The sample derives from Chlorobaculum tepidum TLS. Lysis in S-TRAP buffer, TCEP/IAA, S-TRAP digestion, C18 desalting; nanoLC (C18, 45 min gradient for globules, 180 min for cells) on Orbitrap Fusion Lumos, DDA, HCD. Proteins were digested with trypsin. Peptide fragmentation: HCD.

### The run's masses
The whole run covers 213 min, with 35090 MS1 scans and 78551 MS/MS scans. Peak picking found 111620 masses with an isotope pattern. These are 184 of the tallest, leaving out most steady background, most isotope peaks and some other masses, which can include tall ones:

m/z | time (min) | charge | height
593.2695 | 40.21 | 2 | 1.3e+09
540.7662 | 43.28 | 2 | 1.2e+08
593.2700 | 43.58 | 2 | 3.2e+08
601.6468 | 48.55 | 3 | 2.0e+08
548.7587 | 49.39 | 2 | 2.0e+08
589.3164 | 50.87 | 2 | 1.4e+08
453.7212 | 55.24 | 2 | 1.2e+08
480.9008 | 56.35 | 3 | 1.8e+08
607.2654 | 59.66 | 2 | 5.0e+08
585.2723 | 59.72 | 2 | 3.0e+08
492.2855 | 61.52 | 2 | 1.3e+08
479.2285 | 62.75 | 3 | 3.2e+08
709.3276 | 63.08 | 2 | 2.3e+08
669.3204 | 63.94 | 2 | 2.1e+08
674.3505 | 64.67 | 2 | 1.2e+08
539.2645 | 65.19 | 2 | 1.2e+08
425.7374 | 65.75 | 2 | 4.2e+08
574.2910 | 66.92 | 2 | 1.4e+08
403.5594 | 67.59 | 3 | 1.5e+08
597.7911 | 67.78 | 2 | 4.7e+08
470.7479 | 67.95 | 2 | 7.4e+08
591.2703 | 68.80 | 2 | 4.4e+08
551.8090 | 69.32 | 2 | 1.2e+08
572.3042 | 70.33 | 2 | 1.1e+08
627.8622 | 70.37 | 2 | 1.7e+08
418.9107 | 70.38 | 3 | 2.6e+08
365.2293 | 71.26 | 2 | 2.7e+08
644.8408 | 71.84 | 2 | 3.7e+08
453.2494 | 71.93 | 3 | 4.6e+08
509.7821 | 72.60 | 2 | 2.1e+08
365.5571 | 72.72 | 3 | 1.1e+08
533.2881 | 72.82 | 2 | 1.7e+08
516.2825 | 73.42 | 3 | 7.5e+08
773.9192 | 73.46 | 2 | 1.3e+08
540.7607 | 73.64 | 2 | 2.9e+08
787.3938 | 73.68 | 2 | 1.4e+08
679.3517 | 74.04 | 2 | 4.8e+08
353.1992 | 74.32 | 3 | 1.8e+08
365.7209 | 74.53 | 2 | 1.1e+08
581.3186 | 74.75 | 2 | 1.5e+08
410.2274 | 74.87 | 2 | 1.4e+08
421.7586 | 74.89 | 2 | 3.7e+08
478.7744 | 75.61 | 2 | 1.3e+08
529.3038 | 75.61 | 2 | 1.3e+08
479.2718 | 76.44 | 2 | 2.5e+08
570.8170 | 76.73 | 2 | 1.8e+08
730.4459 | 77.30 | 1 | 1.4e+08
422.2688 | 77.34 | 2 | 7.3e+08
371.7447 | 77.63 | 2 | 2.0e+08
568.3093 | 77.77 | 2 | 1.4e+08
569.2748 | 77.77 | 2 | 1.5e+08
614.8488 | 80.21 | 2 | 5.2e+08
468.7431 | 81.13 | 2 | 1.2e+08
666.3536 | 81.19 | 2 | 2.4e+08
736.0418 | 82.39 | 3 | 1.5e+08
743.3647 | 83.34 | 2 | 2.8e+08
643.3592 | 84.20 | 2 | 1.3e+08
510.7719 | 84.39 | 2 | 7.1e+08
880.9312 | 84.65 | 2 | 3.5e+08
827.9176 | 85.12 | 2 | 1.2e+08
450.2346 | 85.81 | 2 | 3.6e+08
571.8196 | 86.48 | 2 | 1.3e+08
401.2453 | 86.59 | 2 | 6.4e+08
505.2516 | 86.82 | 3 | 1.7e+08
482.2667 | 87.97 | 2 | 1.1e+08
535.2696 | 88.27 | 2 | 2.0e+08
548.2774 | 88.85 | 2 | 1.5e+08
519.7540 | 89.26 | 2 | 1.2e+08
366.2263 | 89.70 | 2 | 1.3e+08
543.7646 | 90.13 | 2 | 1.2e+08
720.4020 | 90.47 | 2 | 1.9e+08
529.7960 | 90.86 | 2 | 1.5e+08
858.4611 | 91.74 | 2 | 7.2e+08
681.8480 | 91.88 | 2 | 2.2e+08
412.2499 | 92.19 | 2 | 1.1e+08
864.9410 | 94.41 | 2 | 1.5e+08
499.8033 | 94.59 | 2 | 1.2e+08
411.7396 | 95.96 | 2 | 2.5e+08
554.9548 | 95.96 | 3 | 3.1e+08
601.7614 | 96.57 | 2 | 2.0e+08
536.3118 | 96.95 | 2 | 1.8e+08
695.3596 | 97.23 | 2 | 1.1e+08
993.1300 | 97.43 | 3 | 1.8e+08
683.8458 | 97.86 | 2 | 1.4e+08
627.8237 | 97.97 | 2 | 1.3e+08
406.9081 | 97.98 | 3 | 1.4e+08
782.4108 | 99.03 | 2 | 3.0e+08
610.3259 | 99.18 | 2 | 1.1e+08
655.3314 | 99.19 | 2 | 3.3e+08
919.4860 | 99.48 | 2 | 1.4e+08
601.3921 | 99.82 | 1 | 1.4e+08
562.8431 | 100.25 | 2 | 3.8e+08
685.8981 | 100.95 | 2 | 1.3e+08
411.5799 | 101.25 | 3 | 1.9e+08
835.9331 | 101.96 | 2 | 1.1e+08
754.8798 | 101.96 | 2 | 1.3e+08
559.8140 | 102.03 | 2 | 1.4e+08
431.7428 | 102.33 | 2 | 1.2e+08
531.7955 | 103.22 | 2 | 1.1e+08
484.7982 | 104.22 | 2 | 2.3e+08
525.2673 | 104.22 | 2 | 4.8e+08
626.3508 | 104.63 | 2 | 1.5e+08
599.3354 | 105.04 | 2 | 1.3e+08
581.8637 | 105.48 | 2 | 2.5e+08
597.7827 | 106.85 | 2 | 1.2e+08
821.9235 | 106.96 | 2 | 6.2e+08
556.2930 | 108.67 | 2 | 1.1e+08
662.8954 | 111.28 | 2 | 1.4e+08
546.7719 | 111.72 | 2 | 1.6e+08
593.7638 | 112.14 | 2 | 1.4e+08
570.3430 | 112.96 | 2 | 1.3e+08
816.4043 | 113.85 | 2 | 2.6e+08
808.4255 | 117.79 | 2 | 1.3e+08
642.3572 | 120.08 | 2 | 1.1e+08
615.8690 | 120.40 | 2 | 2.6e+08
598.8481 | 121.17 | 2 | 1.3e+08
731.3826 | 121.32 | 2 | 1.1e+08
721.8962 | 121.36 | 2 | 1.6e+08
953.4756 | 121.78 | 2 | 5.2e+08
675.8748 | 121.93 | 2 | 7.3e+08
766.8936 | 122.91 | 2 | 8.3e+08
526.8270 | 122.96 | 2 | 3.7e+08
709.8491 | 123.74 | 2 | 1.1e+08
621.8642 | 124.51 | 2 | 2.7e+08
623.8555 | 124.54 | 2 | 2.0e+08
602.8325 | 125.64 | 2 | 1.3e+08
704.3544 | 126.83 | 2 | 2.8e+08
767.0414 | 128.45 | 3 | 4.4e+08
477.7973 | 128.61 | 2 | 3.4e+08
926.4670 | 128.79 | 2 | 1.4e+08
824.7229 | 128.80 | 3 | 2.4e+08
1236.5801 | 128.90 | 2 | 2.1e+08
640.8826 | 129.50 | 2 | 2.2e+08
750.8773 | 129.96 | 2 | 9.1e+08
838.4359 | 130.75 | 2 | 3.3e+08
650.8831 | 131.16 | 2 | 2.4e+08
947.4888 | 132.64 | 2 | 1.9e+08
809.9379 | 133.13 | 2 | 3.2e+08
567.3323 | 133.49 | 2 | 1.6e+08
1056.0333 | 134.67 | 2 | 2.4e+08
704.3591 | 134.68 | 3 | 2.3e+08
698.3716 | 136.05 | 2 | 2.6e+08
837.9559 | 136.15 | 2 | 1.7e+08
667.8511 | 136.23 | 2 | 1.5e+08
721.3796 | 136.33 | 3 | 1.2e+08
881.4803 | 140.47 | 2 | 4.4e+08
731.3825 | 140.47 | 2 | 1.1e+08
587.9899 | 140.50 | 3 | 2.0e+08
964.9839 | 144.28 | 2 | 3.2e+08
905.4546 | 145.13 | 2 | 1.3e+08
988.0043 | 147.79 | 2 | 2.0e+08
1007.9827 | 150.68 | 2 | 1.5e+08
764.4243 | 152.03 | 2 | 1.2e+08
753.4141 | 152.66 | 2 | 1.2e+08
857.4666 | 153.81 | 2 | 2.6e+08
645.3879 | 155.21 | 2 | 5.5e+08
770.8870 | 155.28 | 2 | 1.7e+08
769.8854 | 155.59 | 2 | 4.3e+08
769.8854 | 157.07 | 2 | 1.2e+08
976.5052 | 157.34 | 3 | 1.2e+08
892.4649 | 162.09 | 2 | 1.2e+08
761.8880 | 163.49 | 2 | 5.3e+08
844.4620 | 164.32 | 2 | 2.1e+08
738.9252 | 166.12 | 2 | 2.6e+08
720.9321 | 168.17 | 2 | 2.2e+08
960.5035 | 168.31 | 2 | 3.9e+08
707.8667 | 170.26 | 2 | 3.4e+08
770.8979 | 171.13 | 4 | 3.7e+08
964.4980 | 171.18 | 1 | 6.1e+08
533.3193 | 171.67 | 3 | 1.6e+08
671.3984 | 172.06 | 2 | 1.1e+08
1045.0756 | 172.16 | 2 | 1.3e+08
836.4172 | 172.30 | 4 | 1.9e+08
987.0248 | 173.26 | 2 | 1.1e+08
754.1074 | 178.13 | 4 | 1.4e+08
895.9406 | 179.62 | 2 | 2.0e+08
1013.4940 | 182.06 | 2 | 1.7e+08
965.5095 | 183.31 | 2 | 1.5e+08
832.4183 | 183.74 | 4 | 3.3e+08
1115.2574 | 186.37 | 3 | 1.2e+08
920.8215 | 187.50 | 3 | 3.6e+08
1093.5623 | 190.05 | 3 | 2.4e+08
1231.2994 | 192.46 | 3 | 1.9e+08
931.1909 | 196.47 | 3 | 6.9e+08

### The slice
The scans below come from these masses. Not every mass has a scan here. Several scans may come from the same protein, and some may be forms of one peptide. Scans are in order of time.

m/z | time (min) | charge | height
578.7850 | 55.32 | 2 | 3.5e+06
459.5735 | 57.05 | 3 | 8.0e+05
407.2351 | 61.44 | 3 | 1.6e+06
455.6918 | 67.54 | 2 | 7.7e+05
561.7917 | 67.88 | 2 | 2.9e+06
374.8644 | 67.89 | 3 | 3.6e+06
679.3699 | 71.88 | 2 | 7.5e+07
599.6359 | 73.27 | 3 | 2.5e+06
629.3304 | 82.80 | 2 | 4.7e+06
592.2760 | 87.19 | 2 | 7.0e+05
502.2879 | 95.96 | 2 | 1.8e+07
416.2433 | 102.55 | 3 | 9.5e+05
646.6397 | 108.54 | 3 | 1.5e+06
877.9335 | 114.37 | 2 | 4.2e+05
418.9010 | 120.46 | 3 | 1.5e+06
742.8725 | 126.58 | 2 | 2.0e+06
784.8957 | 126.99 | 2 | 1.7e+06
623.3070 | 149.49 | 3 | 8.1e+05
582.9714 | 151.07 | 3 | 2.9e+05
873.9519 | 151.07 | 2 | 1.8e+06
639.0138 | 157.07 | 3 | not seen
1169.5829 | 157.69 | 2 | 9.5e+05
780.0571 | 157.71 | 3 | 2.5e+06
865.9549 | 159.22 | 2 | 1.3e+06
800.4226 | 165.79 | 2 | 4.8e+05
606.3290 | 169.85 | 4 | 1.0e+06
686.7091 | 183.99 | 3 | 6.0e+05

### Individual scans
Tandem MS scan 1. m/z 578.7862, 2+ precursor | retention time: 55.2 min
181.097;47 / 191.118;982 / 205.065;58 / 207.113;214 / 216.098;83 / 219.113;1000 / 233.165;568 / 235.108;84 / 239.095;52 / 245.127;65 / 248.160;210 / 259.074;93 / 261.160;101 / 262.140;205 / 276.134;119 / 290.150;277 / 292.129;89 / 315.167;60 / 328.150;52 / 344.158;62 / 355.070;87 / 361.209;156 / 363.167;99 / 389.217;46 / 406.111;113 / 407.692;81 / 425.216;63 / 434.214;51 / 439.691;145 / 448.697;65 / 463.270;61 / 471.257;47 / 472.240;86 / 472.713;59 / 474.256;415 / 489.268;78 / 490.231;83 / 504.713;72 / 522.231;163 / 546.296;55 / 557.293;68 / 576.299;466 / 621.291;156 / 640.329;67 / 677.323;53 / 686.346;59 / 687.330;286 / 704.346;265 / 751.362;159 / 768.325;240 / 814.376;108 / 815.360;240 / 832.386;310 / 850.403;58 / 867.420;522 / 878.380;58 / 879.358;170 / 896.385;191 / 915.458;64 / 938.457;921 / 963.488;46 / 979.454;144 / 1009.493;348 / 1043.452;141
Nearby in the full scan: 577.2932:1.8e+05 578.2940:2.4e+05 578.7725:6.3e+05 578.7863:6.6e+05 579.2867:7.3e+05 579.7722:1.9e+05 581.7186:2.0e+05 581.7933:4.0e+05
Fragment assignments:
| m/z | ion |
|---|---|
| 219.11 | b2 |
| 191.12 | a2 |
| 938.46 | y8 |
| 867.42 | y7 |
| 576.30 | y5 |
| 1009.49 | y9 |
| 687.33 | y6-NH3 |
| 290.15 | b3 |
| 207.11 | AY-CO internal |
| 262.14 | y2 |
| 361.21 | y3 |
| 363.17 | AYQ internal |
| 292.13 | YQ internal |
| 472.24 | y4-NH3 |
| 235.11 | AY internal |
| 216.10 | QS internal |
| 489.27 | y4 |
| 344.16 | QSQ internal |
| 315.17 | SQV internal |
| 686.35 | y6-H2O |
| 434.21 | y7++ |
| 471.26 | y4-H2O |
Top hit: FAAYQSQVDK (secure, 99%)
Looks chimeric with: IFQM[Oxidation]M[Oxidation]PETK, charge 2, m/z 578.77; its peaks: y2 248.16, b2 261.16, b3 389.22, y4 474.26, y5 621.29, y6 768.33, y7 896.39, y8 1043.45

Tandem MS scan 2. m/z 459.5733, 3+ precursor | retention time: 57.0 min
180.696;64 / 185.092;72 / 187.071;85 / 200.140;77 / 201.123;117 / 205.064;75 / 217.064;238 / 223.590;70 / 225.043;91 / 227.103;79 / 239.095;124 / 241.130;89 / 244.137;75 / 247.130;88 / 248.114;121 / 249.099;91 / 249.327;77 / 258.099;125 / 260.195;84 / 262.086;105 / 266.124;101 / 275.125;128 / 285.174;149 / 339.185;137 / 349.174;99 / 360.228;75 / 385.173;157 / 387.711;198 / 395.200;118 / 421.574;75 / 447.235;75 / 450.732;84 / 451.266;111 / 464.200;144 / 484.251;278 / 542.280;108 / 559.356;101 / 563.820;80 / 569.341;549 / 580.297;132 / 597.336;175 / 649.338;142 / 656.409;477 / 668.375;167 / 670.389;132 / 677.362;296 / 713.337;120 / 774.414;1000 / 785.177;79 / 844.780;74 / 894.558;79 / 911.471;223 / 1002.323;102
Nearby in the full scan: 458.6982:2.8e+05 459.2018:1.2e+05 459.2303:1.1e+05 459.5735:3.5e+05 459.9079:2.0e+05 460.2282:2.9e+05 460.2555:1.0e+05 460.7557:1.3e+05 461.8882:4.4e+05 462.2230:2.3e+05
Fragment assignments:
| m/z | ion |
|---|---|
| 774.41 | y6 |
| 677.36 | y5 |
| 911.47 | y7 |
| 387.71 | y6++ |
| 339.19 | y5++ |
| 201.12 | b2 |
| 451.27 | y3 |
| 447.24 | y7-H2O++ |
Top hit: TVQHHPPEIYR (secure, 99%)
Looks chimeric with: TRPELAM[Oxidation]VDSDK, charge 3, m/z 459.89; its peaks: y3 349.17, y4 464.20, b4 484.25, b5 597.34, b6 668.38

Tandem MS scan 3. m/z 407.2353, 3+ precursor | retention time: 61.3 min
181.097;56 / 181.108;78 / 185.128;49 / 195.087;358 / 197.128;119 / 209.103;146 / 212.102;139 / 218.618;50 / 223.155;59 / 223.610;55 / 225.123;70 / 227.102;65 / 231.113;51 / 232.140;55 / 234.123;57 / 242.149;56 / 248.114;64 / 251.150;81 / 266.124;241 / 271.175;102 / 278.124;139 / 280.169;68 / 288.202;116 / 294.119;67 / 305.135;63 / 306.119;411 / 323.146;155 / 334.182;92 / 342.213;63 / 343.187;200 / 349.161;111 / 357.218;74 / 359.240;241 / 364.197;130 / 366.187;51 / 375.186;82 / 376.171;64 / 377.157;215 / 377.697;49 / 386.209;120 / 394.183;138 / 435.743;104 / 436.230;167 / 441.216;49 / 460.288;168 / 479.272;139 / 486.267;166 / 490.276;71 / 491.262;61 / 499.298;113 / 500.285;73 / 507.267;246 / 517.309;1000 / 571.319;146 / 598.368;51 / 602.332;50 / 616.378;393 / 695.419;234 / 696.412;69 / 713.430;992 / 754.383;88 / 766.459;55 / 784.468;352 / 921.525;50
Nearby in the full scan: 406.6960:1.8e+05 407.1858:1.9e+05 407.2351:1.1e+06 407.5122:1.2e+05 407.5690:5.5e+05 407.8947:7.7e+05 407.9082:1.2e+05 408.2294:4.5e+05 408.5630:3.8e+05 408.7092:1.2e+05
Fragment assignments:
| m/z | ion |
|---|---|
| 517.31 | y5 |
| 713.43 | y7 |
| 616.38 | y6 |
| 195.09 | GH internal |
| 784.47 | y8 |
| 507.27 | b5 |
| 266.12 | GHA internal |
| 359.24 | y3 |
| 695.42 | y7-H2O |
| 460.29 | y4 |
| 436.23 | b4 |
| 323.15 | QGH internal |
| 209.10 | HA internal |
| 479.27 | a5 |
| 394.18 | QGHA internal |
| 197.13 | PV internal |
| 288.20 | y2 |
| 499.30 | y5-H2O |
| 271.18 | a3 |
| 181.11 | HA-CO internal |
| 357.22 | y7++ |
| 500.29 | y5-NH3 |
| 225.12 | b2-NH3 |
| 342.21 | y3-NH3 |
| 242.15 | b2 |
| 766.46 | y8-H2O |
| 598.37 | y6-H2O |
| 218.62 | b4++ |
| 921.53 | y9 |
| 185.13 | AI internal |
Top hit: LQGHAPVGTAIR (secure, 99%)

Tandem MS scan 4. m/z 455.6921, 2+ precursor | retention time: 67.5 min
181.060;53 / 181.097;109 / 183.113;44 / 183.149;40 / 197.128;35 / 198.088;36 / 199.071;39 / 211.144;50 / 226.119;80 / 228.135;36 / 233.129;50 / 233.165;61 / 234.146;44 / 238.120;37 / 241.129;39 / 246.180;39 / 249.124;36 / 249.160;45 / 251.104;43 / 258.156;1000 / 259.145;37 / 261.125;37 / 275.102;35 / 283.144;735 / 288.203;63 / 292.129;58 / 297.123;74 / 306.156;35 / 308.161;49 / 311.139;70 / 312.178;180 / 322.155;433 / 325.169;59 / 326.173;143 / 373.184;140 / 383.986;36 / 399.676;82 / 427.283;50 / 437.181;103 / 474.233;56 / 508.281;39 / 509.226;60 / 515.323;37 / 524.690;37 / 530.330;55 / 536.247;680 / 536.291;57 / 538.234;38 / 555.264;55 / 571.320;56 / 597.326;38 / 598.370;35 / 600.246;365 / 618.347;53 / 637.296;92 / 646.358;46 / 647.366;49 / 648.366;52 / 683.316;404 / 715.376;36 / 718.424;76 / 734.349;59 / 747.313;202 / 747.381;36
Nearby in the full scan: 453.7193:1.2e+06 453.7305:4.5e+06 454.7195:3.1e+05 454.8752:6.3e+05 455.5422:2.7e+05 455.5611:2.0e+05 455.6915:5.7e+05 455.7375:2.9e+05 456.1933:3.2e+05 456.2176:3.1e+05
Fragment assignments: none
Top hit: no peptide assigned

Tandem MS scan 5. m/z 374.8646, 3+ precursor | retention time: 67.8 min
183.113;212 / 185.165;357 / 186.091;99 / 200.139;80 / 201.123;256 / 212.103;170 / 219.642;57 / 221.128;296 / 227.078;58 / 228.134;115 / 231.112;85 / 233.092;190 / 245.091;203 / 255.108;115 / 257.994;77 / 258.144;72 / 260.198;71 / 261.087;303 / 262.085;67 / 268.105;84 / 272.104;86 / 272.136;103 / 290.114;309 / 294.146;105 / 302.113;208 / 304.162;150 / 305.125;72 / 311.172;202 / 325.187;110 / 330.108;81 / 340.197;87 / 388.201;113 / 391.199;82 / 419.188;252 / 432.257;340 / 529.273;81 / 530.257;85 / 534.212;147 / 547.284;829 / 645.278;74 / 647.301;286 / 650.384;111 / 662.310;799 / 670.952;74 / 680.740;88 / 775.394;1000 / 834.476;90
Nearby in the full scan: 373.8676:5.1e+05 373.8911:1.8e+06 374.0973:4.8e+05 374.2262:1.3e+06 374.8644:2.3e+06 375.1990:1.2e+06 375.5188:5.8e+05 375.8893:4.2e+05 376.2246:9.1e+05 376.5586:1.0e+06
Fragment assignments:
| m/z | ion |
|---|---|
| 775.39 | y6 |
| 547.28 | y4 |
| 662.31 | y5 |
| 432.26 | y3 |
| 221.13 | a2 |
| 201.12 | TV internal |
| 183.11 | TV-H2O internal |
| 388.20 | y6++ |
| 272.14 | DR internal |
| 231.11 | b2-H2O |
| 530.26 | y4-NH3 |
| 529.27 | y4-H2O |
| 258.14 | y2-H2O |
Top hit: FTVLDDREK (secure, 99%)

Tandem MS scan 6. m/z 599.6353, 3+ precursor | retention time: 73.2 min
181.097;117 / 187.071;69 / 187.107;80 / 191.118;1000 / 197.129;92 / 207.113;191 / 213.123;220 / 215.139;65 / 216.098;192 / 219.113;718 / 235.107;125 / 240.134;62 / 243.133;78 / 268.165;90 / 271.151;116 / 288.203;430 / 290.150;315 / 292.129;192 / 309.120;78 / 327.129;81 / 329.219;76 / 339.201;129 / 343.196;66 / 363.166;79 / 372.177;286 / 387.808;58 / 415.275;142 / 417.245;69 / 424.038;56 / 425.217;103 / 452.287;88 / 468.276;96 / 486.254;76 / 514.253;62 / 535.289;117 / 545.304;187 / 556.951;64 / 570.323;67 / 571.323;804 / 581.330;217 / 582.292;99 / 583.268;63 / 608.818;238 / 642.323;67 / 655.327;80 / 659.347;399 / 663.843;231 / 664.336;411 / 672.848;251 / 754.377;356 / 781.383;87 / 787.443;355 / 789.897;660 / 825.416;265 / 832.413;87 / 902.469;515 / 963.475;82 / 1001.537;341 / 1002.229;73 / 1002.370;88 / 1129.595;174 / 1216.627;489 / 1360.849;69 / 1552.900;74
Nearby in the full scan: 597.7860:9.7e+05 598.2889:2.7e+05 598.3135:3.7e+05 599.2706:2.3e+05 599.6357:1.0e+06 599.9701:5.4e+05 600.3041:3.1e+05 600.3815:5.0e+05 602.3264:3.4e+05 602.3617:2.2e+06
Against scan 1, the neutral mass is about 640.33 Da heavier. The peaks in common include scan 1's b2 and b3. Moved by the same mass, divided by the ion's charge: scan 1's y2 to 902.47 (y8 here), y3 to 1001.54 (y9 here), y4 to 1129.60 (y10 here), y5 to 1216.63 (y11 here), y7++ to 754.38 (y13++ here).
Fragment assignments:
| m/z | ion |
|---|---|
| 191.12 | a2 |
| 219.11 | b2 |
| 789.90 | y14++ |
| 902.47 | y8 |
| 1216.63 | y11 |
| 288.20 | y2 |
| 664.34 | y12-NH3++ |
| 659.35 | y6 |
| 754.38 | y13++ |
| 787.44 | y7 |
| 1001.54 | y9 |
| 290.15 | b3 |
| 825.42 | y15++ |
| 672.85 | y12++ |
| 608.82 | y11++ |
| 663.84 | y12-H2O++ |
| 216.10 | QS internal |
| 292.13 | YQ internal |
| 207.11 | AY-CO internal |
| 545.30 | y5 |
| 1129.60 | y10 |
| 235.11 | AY internal |
| 781.38 | y14-NH3++ |
| 363.17 | AYQ internal |
| 243.13 | EL internal |
| 417.25 | y3 |
| 642.32 | y6-NH3 |
| 343.20 | VDK internal |
| 215.14 | EL-CO internal |
Top hit: FAAYQSQVDKNGAELR (secure, 99%)

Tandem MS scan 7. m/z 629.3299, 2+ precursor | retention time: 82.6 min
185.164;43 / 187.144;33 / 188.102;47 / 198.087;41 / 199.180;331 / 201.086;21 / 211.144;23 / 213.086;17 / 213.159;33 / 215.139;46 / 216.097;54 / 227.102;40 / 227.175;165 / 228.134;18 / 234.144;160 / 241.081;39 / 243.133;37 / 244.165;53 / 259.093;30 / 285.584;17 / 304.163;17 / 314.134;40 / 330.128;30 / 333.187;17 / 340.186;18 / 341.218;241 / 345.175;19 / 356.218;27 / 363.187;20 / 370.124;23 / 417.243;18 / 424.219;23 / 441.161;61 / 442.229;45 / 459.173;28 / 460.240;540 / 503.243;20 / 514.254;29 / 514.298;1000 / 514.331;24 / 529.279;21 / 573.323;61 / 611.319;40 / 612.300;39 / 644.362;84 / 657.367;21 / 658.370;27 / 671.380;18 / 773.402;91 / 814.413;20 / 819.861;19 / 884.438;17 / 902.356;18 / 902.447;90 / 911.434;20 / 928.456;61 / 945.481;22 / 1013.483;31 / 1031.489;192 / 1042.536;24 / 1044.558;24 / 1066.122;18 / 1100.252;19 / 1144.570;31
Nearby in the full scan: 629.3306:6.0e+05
Fragment assignments:
| m/z | ion |
|---|---|
| 460.24 | y4 |
| 199.18 | a2 |
| 1031.49 | y9 |
| 227.18 | b2 |
| 234.14 | y2 |
| 773.40 | y7 |
| 902.45 | y8 |
| 644.36 | y6 |
| 573.32 | y5 |
| 215.14 | LE-CO internal |
| 442.23 | y4-H2O |
| 227.10 | PE internal |
| 314.13 | PES internal |
| 241.08 | EE-H2O internal |
| 243.13 | LE internal |
| 1013.48 | y9-H2O |
| 1144.57 | y10 |
| 330.13 | EEA internal |
| 259.09 | EE internal |
| 459.17 | EEEA internal |
| 356.22 | b3 |
| 211.14 | LP internal |
| 201.09 | EA internal |
| 363.19 | y3 |
| 345.18 | y3-H2O |
| 340.19 | LPE internal |
| 884.44 | y8-H2O |
Top hit: LLEEEALPESK (secure, 99%)

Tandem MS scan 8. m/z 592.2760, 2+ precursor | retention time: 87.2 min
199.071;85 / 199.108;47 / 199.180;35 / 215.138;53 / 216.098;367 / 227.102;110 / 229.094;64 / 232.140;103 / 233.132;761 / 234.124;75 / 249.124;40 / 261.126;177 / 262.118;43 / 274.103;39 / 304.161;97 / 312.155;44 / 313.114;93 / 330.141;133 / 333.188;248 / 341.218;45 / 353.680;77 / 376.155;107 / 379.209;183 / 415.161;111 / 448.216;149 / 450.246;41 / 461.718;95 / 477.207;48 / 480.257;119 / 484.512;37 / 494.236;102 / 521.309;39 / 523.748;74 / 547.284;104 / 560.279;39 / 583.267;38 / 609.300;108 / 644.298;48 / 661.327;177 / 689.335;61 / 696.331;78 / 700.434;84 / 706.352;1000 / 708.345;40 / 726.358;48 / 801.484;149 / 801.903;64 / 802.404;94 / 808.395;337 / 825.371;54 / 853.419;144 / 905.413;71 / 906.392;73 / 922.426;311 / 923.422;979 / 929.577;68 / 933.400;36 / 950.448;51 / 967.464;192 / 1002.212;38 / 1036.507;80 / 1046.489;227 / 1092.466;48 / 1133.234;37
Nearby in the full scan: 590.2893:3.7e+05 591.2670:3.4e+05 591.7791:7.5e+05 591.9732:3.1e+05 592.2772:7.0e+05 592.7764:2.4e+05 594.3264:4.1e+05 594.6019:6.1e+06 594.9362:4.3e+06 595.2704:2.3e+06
Fragment assignments:
| m/z | ion |
|---|---|
| 923.42 | y8 |
| 233.13 | a2 |
| 808.40 | y7 |
| 333.19 | y3 |
| 661.33 | y6 |
| 261.13 | b2 |
| 448.22 | y4 |
| 376.16 | b3 |
| 547.28 | y5 |
| 1036.51 | y9 |
| 906.39 | y8-NH3 |
| 905.41 | y8-H2O |
| 644.30 | y6-NH3 |
| 312.16 | b3-CH4SO |
| 560.28 | precursor-CH4SO++ |
| 274.10 | DSA internal |
| 583.27 | precursor-H2O++ |
Top hit: M[Oxidation]IDFNVDSAR (secure, 99%)
Looks chimeric with: TNNFPEFTGR, charge 2, m/z 591.78; its peaks: b2 216.10, y2 232.14, b3 330.14, b4 477.21, y4 480.26, y5 609.30, y6 706.35, y7 853.42, y8 967.46

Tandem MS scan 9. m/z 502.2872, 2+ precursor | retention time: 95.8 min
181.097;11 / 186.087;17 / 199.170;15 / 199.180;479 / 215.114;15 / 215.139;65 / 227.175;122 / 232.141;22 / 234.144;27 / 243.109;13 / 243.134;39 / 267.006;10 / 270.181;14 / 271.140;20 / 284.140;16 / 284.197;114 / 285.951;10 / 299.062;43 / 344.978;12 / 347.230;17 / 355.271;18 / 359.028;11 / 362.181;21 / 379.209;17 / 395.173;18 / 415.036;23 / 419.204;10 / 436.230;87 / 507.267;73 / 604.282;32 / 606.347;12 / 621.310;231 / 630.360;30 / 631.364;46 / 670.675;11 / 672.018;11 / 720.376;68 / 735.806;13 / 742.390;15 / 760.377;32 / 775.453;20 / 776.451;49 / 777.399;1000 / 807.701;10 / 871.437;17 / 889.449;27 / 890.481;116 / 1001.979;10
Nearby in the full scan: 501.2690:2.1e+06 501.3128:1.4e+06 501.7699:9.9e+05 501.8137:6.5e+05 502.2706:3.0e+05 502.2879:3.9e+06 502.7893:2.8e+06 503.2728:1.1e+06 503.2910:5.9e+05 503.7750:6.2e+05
Fragment assignments:
| m/z | ion |
|---|---|
| 777.40 | y8 |
| 199.18 | a2 |
| 621.31 | y6 |
| 227.18 | b2 |
| 890.48 | y9 |
| 284.20 | b3 |
| 436.23 | y4 |
| 507.27 | y5 |
| 720.38 | y7 |
| 604.28 | y6-NH3 |
| 760.38 | y8-NH3 |
| 232.14 | y2 |
| 362.18 | y3-NH3 |
| 271.14 | GVN internal |
| 186.09 | NA internal |
| 379.21 | y3 |
| 215.11 | y2-NH3 |
| 270.18 | IGV internal |
| 243.11 | NAG internal |
| 419.20 | y4-NH3 |
Top hit: IIGVNAGFGR (secure, 99%)

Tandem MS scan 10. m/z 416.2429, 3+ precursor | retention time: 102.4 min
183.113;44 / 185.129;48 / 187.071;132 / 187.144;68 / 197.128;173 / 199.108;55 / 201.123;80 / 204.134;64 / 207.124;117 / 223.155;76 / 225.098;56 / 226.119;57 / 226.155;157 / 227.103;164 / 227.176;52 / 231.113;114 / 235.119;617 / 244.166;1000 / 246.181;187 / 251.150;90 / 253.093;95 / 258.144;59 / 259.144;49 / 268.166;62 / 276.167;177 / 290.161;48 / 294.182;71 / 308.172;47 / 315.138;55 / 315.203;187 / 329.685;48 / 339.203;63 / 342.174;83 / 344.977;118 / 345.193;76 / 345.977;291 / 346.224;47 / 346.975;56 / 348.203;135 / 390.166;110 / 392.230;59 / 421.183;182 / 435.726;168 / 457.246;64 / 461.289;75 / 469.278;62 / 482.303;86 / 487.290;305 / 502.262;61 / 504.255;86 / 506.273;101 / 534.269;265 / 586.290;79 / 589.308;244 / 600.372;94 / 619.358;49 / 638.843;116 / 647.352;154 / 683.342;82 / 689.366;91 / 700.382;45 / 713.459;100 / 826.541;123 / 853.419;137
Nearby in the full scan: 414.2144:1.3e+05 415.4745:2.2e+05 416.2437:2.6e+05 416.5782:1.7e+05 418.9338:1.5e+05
Fragment assignments:
| m/z | ion |
|---|---|
| 244.17 | y2 |
| 487.29 | y5 |
| 534.27 | b5 |
| 315.20 | y3 |
| 421.18 | b4 |
| 226.16 | y2-H2O |
| 647.35 | b6 |
| 348.20 | PHL internal |
| 187.07 | b2 |
| 826.54 | y8 |
| 506.27 | a5 |
| 713.46 | y7 |
| 600.37 | y6 |
| 482.30 | y9++ |
| 461.29 | PHLL internal |
| 469.28 | y5-H2O |
| 619.36 | a6 |
Top hit: DAPHLLIATAPK (secure, 99%)

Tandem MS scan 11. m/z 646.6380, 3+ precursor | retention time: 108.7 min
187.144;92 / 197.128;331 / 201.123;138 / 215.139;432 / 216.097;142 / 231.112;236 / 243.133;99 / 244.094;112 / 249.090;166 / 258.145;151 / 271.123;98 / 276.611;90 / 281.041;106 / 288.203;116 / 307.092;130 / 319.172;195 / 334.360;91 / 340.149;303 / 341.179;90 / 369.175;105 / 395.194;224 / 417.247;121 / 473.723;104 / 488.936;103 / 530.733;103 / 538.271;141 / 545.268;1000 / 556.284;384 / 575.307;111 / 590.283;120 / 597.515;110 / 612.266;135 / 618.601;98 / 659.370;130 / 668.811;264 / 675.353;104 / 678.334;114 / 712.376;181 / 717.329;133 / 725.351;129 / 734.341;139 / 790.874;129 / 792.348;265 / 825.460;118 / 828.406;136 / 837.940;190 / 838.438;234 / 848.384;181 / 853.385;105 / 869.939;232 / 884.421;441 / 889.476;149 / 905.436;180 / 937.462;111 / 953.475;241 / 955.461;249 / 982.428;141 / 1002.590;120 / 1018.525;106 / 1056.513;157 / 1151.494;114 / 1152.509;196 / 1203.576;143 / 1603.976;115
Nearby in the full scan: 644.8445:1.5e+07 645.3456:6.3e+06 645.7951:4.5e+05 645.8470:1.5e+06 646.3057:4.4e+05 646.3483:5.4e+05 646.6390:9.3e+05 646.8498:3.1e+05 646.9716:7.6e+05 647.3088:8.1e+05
Fragment assignments:
| m/z | ion |
|---|---|
| 545.27 | y5 |
| 215.14 | a2 |
| 340.15 | b3-H2O |
| 668.81 | y11++ |
| 319.17 | y3 |
| 848.38 | y14++ |
| 216.10 | y4-NH3++ |
| 612.27 | y10++ |
| 725.35 | y12++ |
| 790.87 | y13++ |
| 530.73 | y9++ |
| 243.13 | b2 |
Top hit: EIDMILYREDDPEGSR (secure, 99%)
Looks chimeric with: M[Oxidation]TTVDGLFTAGDGVGASGHK, charge 3, m/z 646.30; its peaks: b2 249.09, y6 556.28, y8 712.38, b7 734.34, y10 884.42, y11 955.46, y12 1056.51, y13 1203.58

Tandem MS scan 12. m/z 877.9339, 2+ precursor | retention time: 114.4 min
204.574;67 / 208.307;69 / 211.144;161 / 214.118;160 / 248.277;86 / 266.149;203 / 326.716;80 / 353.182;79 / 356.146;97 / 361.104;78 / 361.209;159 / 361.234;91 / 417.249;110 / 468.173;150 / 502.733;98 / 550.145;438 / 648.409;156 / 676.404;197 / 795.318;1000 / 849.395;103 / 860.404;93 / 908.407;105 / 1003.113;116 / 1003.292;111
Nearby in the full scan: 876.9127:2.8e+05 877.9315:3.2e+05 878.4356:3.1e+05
Fragment assignments: none
Top hit: unknown

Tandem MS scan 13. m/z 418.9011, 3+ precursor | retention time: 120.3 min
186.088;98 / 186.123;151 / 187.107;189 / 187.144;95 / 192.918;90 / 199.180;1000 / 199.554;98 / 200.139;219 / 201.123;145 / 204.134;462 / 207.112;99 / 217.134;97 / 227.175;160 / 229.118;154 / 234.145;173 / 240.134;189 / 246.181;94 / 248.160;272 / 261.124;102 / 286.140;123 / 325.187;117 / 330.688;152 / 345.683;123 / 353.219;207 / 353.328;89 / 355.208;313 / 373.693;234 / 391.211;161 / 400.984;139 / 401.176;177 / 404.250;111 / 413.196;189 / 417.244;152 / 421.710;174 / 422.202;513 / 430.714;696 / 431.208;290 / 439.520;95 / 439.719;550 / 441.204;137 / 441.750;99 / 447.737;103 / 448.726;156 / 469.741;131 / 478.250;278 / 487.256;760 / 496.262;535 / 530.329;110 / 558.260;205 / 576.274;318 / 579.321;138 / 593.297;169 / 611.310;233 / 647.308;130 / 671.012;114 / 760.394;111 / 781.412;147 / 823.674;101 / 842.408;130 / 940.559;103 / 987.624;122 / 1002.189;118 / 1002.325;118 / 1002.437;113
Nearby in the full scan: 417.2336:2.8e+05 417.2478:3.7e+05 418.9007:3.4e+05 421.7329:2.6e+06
Fragment assignments: none
Top hit: unassigned

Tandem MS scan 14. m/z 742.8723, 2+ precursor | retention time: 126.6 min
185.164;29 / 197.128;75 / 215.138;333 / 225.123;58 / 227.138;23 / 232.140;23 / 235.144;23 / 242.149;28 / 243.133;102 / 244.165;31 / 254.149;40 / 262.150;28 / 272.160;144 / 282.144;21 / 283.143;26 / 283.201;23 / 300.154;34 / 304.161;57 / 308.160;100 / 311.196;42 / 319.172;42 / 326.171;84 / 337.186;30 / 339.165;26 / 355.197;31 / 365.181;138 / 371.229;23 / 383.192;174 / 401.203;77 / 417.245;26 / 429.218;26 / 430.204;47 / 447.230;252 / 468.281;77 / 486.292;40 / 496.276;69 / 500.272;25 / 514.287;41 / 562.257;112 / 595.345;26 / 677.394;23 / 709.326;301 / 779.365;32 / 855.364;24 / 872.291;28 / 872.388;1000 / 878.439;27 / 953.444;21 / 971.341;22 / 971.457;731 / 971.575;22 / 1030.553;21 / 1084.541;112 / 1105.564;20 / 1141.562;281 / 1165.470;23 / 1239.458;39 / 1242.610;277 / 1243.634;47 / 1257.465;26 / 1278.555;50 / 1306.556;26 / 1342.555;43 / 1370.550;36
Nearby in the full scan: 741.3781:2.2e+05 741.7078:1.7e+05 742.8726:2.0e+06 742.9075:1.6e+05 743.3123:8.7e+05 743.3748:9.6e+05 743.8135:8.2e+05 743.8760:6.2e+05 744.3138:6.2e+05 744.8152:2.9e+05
Fragment assignments:
| m/z | ion |
|---|---|
| 872.39 | y7 |
| 971.46 | y8 |
| 215.14 | a2 |
| 709.33 | y6 |
| 1141.56 | y10 |
| 1242.61 | y11 |
| 447.23 | y4 |
| 383.19 | b4-H2O |
| 272.16 | LTG internal |
| 562.26 | y5 |
| 1084.54 | y9 |
| 243.13 | b2 |
| 326.17 | b3-H2O |
| 401.20 | b4 |
| 496.28 | b5-H2O |
| 225.12 | b2-H2O |
| 430.20 | y4-NH3 |
| 319.17 | y3 |
| 514.29 | b5 |
| 486.29 | a5 |
| 254.15 | LTG-H2O internal |
| 429.22 | y4-H2O |
| 595.35 | b6-H2O |
| 855.36 | y7-NH3 |
| 371.23 | TGLV internal |
| 232.14 | y2 |
| 953.44 | y8-H2O |
Top hit: ELTGLVYFDQSGR (secure, 99%)

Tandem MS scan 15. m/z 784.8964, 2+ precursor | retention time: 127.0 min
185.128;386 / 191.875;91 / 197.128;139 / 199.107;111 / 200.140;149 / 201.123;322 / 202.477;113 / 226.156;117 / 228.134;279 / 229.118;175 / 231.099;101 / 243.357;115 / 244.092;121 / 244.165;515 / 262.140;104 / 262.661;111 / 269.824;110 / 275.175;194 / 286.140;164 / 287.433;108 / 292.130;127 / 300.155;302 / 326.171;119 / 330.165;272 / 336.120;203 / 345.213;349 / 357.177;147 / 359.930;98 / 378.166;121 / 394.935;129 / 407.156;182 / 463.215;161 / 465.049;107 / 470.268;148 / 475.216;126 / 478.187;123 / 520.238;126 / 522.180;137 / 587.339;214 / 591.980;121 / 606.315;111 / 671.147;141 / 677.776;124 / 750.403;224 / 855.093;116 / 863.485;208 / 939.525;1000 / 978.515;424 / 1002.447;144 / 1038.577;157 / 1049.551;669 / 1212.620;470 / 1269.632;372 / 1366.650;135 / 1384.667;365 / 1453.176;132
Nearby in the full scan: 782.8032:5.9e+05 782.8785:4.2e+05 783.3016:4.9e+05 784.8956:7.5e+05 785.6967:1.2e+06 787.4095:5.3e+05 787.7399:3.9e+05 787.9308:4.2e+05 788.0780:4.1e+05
Fragment assignments:
| m/z | ion |
|---|---|
| 1049.55 | y9 |
| 244.17 | y2 |
| 1212.62 | y10 |
| 978.52 | y8 |
| 185.13 | b2 |
| 1269.63 | y11 |
| 1384.67 | y12 |
| 345.21 | y3 |
| 201.12 | LD-CO internal |
| 300.16 | b3 |
| 750.40 | y6 |
| 587.34 | y5 |
| 863.49 | y7 |
| 336.12 | DGY internal |
| 407.16 | DGYA internal |
| 229.12 | LD internal |
| 286.14 | LDG internal |
| 463.22 | YADL internal |
| 357.18 | b4 |
| 1366.65 | y12-H2O |
| 292.13 | GYA internal |
| 520.24 | b5 |
| 226.16 | y2-H2O |
| 199.11 | TP internal |
| 231.10 | ET internal |
Top hit: ALDGYADLYLETPK (secure, 99%)

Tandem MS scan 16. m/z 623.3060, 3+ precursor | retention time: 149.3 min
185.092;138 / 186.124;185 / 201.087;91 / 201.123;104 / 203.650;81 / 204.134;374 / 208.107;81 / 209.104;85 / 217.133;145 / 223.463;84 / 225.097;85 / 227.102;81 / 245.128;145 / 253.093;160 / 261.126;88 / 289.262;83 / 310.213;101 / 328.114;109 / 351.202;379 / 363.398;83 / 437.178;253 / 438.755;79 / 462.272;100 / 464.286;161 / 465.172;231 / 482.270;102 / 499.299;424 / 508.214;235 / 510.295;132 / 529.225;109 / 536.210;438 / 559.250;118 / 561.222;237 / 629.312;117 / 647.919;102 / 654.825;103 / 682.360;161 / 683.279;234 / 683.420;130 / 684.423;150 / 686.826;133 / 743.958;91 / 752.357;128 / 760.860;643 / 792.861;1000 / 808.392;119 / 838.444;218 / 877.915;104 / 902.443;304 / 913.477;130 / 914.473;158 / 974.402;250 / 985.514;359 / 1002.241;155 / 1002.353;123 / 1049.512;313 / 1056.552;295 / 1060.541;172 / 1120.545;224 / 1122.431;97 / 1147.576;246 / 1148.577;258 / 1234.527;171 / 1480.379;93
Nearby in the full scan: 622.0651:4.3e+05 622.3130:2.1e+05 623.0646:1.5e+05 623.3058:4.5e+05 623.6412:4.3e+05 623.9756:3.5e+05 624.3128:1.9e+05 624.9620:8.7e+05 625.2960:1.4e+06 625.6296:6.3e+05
Fragment assignments:
| m/z | ion |
|---|---|
| 792.86 | y14++ |
| 760.86 | y14-CH4SO++ |
| 536.21 | PDDHA internal |
| 351.20 | y3 |
| 204.13 | y2 |
| 985.51 | y9-CH4SO |
| 1049.51 | y9 |
| 902.44 | y8 |
| 1056.55 | y10-CH4SO |
| 683.28 | PDDHAF internal |
| 465.17 | PDDH internal |
| 1120.55 | y10 |
| 838.44 | y8-CH4SO |
| 186.12 | y2-H2O |
| 464.29 | y4 |
| 682.36 | y6 |
| 686.83 | y12++ |
| 629.31 | y11++ |
| 328.11 | PDD internal |
| 877.92 | y16++ |
| 654.83 | y12-CH4SO++ |
Top hit: LGIPDDHAFGYAM[Oxidation]LFGK (secure, 99%)

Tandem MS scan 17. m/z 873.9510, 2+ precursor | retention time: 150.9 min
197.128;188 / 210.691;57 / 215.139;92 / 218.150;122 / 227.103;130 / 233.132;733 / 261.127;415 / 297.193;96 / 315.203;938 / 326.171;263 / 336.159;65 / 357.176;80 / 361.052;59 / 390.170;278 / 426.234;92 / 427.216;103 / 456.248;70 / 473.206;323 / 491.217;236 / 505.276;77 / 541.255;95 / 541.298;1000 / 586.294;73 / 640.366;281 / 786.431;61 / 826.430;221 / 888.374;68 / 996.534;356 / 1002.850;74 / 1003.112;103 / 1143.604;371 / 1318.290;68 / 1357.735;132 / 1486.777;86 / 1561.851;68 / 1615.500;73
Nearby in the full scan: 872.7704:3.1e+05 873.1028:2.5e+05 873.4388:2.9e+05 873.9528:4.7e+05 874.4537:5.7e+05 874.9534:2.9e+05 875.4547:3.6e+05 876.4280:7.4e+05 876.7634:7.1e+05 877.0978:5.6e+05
Fragment assignments:
| m/z | ion |
|---|---|
| 541.30 | y5 |
| 315.20 | y3 |
| 233.13 | a2 |
| 261.13 | b2 |
| 1143.60 | y11 |
| 996.53 | y10 |
| 473.21 | b4-H2O |
| 640.37 | y6 |
| 390.17 | b3 |
| 326.17 | b3-CH4SO |
| 491.22 | b4 |
| 826.43 | y8 |
| 197.13 | b2-CH4SO |
| 1357.74 | y13 |
| 227.10 | PE internal |
| 218.15 | y2 |
| 427.22 | y4-NH3 |
| 297.19 | y3-H2O |
| 426.23 | y4-H2O |
| 215.14 | TL internal |
| 1486.78 | y14 |
| 357.18 | GIAD internal |
| 586.29 | b5-H2O |
Top hit: M[Oxidation]IETLFGIADVPEPAK (secure, 99%)

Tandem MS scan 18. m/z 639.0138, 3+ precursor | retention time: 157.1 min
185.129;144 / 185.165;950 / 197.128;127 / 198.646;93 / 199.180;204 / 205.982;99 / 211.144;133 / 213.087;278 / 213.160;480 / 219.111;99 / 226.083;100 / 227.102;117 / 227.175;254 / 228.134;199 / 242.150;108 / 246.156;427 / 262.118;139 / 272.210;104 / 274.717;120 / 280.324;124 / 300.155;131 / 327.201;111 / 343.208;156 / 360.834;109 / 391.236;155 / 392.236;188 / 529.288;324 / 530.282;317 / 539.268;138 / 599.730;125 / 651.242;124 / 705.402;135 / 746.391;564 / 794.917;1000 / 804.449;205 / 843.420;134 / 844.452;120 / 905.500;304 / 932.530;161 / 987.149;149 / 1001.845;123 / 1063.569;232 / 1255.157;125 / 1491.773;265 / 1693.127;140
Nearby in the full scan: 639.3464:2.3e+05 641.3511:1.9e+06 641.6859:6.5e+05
Fragment assignments:
| m/z | ion |
|---|---|
| 794.92 | y13++ |
| 185.17 | a2 |
| 746.39 | y12++ |
| 213.16 | b2 |
| 246.16 | y2 |
| 529.29 | y4 |
| 530.28 | y13+++ |
| 905.50 | y7 |
| 213.09 | PD internal |
| 1491.77 | y12 |
| 804.45 | y6 |
| 228.13 | IN internal |
| 343.21 | y3 |
| 262.12 | FN internal |
| 843.42 | y14-NH3++ |
| 327.20 | b3 |
Top hit: VINPPDFNITFKWPAR (secure, 99%)

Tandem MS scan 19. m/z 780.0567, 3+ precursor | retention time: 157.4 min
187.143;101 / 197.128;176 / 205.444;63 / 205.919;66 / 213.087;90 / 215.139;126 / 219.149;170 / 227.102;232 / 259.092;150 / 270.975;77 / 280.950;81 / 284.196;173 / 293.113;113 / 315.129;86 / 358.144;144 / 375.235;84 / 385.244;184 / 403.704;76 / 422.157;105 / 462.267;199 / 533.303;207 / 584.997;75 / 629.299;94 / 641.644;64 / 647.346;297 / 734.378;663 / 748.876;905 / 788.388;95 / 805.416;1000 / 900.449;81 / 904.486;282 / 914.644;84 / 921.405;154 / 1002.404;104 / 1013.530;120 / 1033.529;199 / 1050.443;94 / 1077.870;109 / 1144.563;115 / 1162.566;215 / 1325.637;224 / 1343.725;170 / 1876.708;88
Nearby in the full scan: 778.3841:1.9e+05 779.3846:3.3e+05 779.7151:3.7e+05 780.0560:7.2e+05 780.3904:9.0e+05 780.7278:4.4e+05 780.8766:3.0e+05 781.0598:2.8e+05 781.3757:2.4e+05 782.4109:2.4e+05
Fragment assignments:
| m/z | ion |
|---|---|
| 805.42 | y8 |
| 734.38 | y7 |
| 647.35 | y6 |
| 904.49 | y9 |
| 227.10 | PE internal |
| 1325.64 | y12 |
| 1162.57 | y11 |
| 533.30 | y5 |
| 1033.53 | y10 |
| 462.27 | y4 |
| 385.24 | b4 |
| 197.13 | LT-H2O internal |
| 284.20 | b3 |
| 259.09 | EE internal |
| 358.14 | PEM internal |
| 215.14 | LT internal |
| 1013.53 | b10 |
| 1144.56 | y11-H2O |
| 293.11 | YE internal |
| 422.16 | YEE internal |
| 187.14 | LT-CO internal |
| 788.39 | y8-NH3 |
| 629.30 | PEMTGL internal |
| 375.24 | y3 |
| 900.45 | b9 |
Top hit: VALTPEMTGLYEEVASNASTVR (secure, 99%)

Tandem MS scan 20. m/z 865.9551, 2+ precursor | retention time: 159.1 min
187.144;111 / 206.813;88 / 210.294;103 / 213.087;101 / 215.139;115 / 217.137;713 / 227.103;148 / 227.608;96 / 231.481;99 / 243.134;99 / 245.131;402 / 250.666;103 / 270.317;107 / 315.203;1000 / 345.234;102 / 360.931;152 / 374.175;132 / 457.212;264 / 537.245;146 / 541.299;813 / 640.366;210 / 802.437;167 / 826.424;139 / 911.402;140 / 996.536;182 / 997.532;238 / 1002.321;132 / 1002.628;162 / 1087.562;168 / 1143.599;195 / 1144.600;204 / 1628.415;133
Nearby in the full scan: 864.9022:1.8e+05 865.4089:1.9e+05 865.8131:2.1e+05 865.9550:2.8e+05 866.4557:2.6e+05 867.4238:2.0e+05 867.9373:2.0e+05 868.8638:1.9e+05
Relative to scan 17, the neutral mass is about 15.99 Da lighter. The peaks in common include that scan's y3, y5, y6, y8, y10 and y11. Shifted by that mass: that scan's b2 to 245.13, b3 to 374.18.
Fragment assignments:
| m/z | ion |
|---|---|
| 315.20 | y3 |
| 541.30 | y5 |
| 217.14 | a2 |
| 245.13 | b2 |
| 457.21 | b4-H2O |
| 640.37 | y6 |
| 1144.60 | y11 iso1 |
| 1143.60 | y11 |
| 996.54 | y10 |
| 227.10 | PE internal |
| 826.42 | y8 |
| 374.18 | b3 |
| 215.14 | TL internal |
| 187.14 | TL-CO internal |
| 243.13 | IE internal |
Top hit: MIETLFGIADVPEPAK (secure, 99%)

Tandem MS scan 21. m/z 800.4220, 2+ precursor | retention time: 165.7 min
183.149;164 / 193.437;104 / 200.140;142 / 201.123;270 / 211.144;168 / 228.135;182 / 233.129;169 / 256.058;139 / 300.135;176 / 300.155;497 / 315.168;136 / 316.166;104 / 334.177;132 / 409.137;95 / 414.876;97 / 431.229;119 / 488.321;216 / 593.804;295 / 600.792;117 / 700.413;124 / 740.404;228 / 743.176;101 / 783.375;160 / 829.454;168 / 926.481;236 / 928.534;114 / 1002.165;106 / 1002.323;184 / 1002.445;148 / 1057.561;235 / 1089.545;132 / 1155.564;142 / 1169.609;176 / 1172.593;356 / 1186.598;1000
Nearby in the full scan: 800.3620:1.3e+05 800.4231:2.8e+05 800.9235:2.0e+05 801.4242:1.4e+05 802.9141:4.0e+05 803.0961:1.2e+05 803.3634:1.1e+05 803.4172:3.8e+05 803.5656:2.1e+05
Fragment assignments:
| m/z | ion |
|---|---|
| 1172.59 | y9 |
| 201.12 | b2 |
| 1057.56 | y8 |
| 1169.61 | b10 |
| 829.45 | y6 |
| 1155.56 | y9-NH3 |
| 315.17 | b3 |
| 334.18 | y2 |
| 700.41 | y5 |
| 431.23 | y3 |
| 928.53 | y7 |
| 316.17 | y2-H2O |
Top hit: TVNLDEVERLPW[Oxidation]L (favoured, 75%); or something else (outside chance, 25%)

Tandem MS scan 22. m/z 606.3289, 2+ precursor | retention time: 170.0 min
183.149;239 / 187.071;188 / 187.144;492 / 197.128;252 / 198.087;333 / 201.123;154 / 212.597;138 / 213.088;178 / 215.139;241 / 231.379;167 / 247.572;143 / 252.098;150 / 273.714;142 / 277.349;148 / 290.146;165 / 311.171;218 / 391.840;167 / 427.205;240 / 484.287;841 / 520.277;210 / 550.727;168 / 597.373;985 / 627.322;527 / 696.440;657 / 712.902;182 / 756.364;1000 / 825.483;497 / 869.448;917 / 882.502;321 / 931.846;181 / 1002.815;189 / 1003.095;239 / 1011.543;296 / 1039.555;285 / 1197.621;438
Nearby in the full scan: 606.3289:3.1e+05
Fragment assignments: none
Top hit: no peptide assigned
Part of the spectrum fits: VRLDIVEGETLGTGLIESLHDR, charge 4, m/z 606.33; its peaks: y2 290.15, y3 427.21, b4 484.29, b5 597.37, y5 627.32, b6 696.44, y6 756.36, b7 825.48, y7 869.45, b8 882.50, b9 1011.54, y9 1039.56, y11 1197.62

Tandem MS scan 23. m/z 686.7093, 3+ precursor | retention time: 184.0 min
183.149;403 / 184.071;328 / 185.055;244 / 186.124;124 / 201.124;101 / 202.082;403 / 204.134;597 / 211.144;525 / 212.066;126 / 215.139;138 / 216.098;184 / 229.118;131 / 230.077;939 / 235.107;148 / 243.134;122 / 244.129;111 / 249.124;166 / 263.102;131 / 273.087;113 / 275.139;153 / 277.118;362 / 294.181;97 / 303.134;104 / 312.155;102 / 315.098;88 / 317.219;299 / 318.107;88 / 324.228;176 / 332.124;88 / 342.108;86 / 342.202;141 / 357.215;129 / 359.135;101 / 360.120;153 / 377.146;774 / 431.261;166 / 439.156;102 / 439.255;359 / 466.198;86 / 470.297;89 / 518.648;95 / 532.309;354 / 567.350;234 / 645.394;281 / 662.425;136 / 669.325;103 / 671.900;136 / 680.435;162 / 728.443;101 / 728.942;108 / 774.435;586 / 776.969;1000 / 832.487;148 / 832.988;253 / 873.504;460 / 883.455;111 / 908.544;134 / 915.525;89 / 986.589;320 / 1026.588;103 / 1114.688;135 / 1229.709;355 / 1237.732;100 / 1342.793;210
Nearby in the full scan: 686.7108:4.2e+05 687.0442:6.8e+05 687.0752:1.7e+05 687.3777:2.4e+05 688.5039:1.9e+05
Fragment assignments:
| m/z | ion |
|---|---|
| 776.97 | y14++ |
| 230.08 | b2 |
| 377.15 | b3 |
| 204.13 | y2 |
| 774.44 | y7 |
| 211.14 | PL internal |
| 873.50 | y8 |
| 183.15 | PL-CO internal |
| 202.08 | a2 |
| 277.12 | FE internal |
| 439.26 | PLLD internal |
| 1229.71 | y11 |
| 532.31 | y5 |
| 986.59 | y9 |
| 317.22 | y3 |
| 645.39 | y6 |
| 832.99 | y15-H2O++ iso1 |
| 567.35 | PLLDK internal |
| 1342.79 | y12 |
| 216.10 | TN internal |
| 324.23 | PLL internal |
| 249.12 | FE-CO internal |
| 431.26 | y4 |
| 680.44 | PLLDKL internal |
| 360.12 | b3-NH3 |
| 832.49 | y15-H2O++ |
| 235.11 | DF-CO internal |
| 342.20 | LLD internal |
| 215.14 | IT internal |
| 671.90 | y12++ |
| 1114.69 | y10 |
| 263.10 | DF internal |
| 229.12 | LD internal |
| 357.22 | LDK internal |
| 212.07 | b2-H2O |
| 186.12 | y2-H2O |
| 243.13 | EI internal |
| 244.13 | DK internal |
| 728.94 | y13++ iso1 |
| 201.12 | LD-CO internal |
| 359.14 | b3-H2O |
| 728.44 | y13++ |
| 470.30 | LLDK internal |
Top hit: NDFEPLLDKLVEITNIGK (secure, 99%)

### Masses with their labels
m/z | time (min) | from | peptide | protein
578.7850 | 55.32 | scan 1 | FAAYQSQVDK | DUF4292 domain-containing protein (Q8KD43)
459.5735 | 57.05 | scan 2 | TVQHHPPEIYR | Nitroreductase family protein (Q8KDA4)
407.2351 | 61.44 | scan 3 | LQGHAPVGTAIR | ABC transporter, ATP-binding protein (Q8KEM0)
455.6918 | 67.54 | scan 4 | not assigned | -
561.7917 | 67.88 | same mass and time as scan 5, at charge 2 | FTVLDDREK | Nitroreductase family protein (Q8KDA4)
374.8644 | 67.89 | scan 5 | FTVLDDREK | Nitroreductase family protein (Q8KDA4)
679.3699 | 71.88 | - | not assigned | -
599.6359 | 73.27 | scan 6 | FAAYQSQVDKNGAELR | DUF4292 domain-containing protein (Q8KD43)
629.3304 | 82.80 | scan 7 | LLEEEALPESK | Nitroreductase family protein (Q8KDA4)
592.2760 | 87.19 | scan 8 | M[Oxidation]IDFNVDSAR | Nitroreductase family protein (Q8KDA4)
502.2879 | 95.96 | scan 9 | IIGVNAGFGR | DUF4292 domain-containing protein (Q8KD43)
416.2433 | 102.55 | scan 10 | DAPHLLIATAPK | Nitroreductase family protein (Q8KDA4)
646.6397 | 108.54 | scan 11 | EIDMILYREDDPEGSR | DUF4292 domain-containing protein (Q8KD43)
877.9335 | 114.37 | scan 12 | not assigned | -
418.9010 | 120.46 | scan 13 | not assigned | -
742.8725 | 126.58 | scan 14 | ELTGLVYFDQSGR | DUF4292 domain-containing protein (Q8KD43)
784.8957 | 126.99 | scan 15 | ALDGYADLYLETPK | DUF4292 domain-containing protein (Q8KD43)
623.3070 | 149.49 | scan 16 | LGIPDDHAFGYAM[Oxidation]LFGK | Nitroreductase family protein (Q8KDA4)
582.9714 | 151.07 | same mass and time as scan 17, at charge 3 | M[Oxidation]IETLFGIADVPEPAK | DUF4292 domain-containing protein (Q8KD43)
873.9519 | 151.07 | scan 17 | M[Oxidation]IETLFGIADVPEPAK | DUF4292 domain-containing protein (Q8KD43)
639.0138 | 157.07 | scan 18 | VINPPDFNITFKWPAR | DUF4292 domain-containing protein (Q8KD43)
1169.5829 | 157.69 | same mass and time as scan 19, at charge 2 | VALTPEMTGLYEEVASNASTVR | DUF4292 domain-containing protein (Q8KD43)
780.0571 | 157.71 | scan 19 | VALTPEMTGLYEEVASNASTVR | DUF4292 domain-containing protein (Q8KD43)
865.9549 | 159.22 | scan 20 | MIETLFGIADVPEPAK | DUF4292 domain-containing protein (Q8KD43)
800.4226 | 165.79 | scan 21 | TVNLDEVERLPW[Oxidation]L (uncertain) | DUF4292 domain-containing protein (Q8KD43), if the peptide is right
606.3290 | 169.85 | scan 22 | not assigned | -
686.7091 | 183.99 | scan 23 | NDFEPLLDKLVEITNIGK | ABC transporter, ATP-binding protein (Q8KEM0)

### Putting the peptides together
- Scans 1, 6, 9, 11, 14, 15, 17, 18, 19 and 20: 9 peptides of DUF4292 domain-containing protein (CT1212, Q8KD43). These scans cover residues 53-88, 151-176, 209-221, 228-243, 247-262 and 272-287 of its 302 residues. Scan 21 may belong here too.
- Scans 2, 5, 7, 8, 10 and 16: 6 peptides of Nitroreductase family protein (CT1150, Q8KDA4). These scans cover residues 1-10, 126-134, 149-159, 180-191, 239-255 and 263-273 of its 275 residues.
- Scans 3 and 23: 2 peptides of ABC transporter, ATP-binding protein (CT0668, Q8KEM0). These scans cover residues 105-122 and 262-273 of its 359 residues.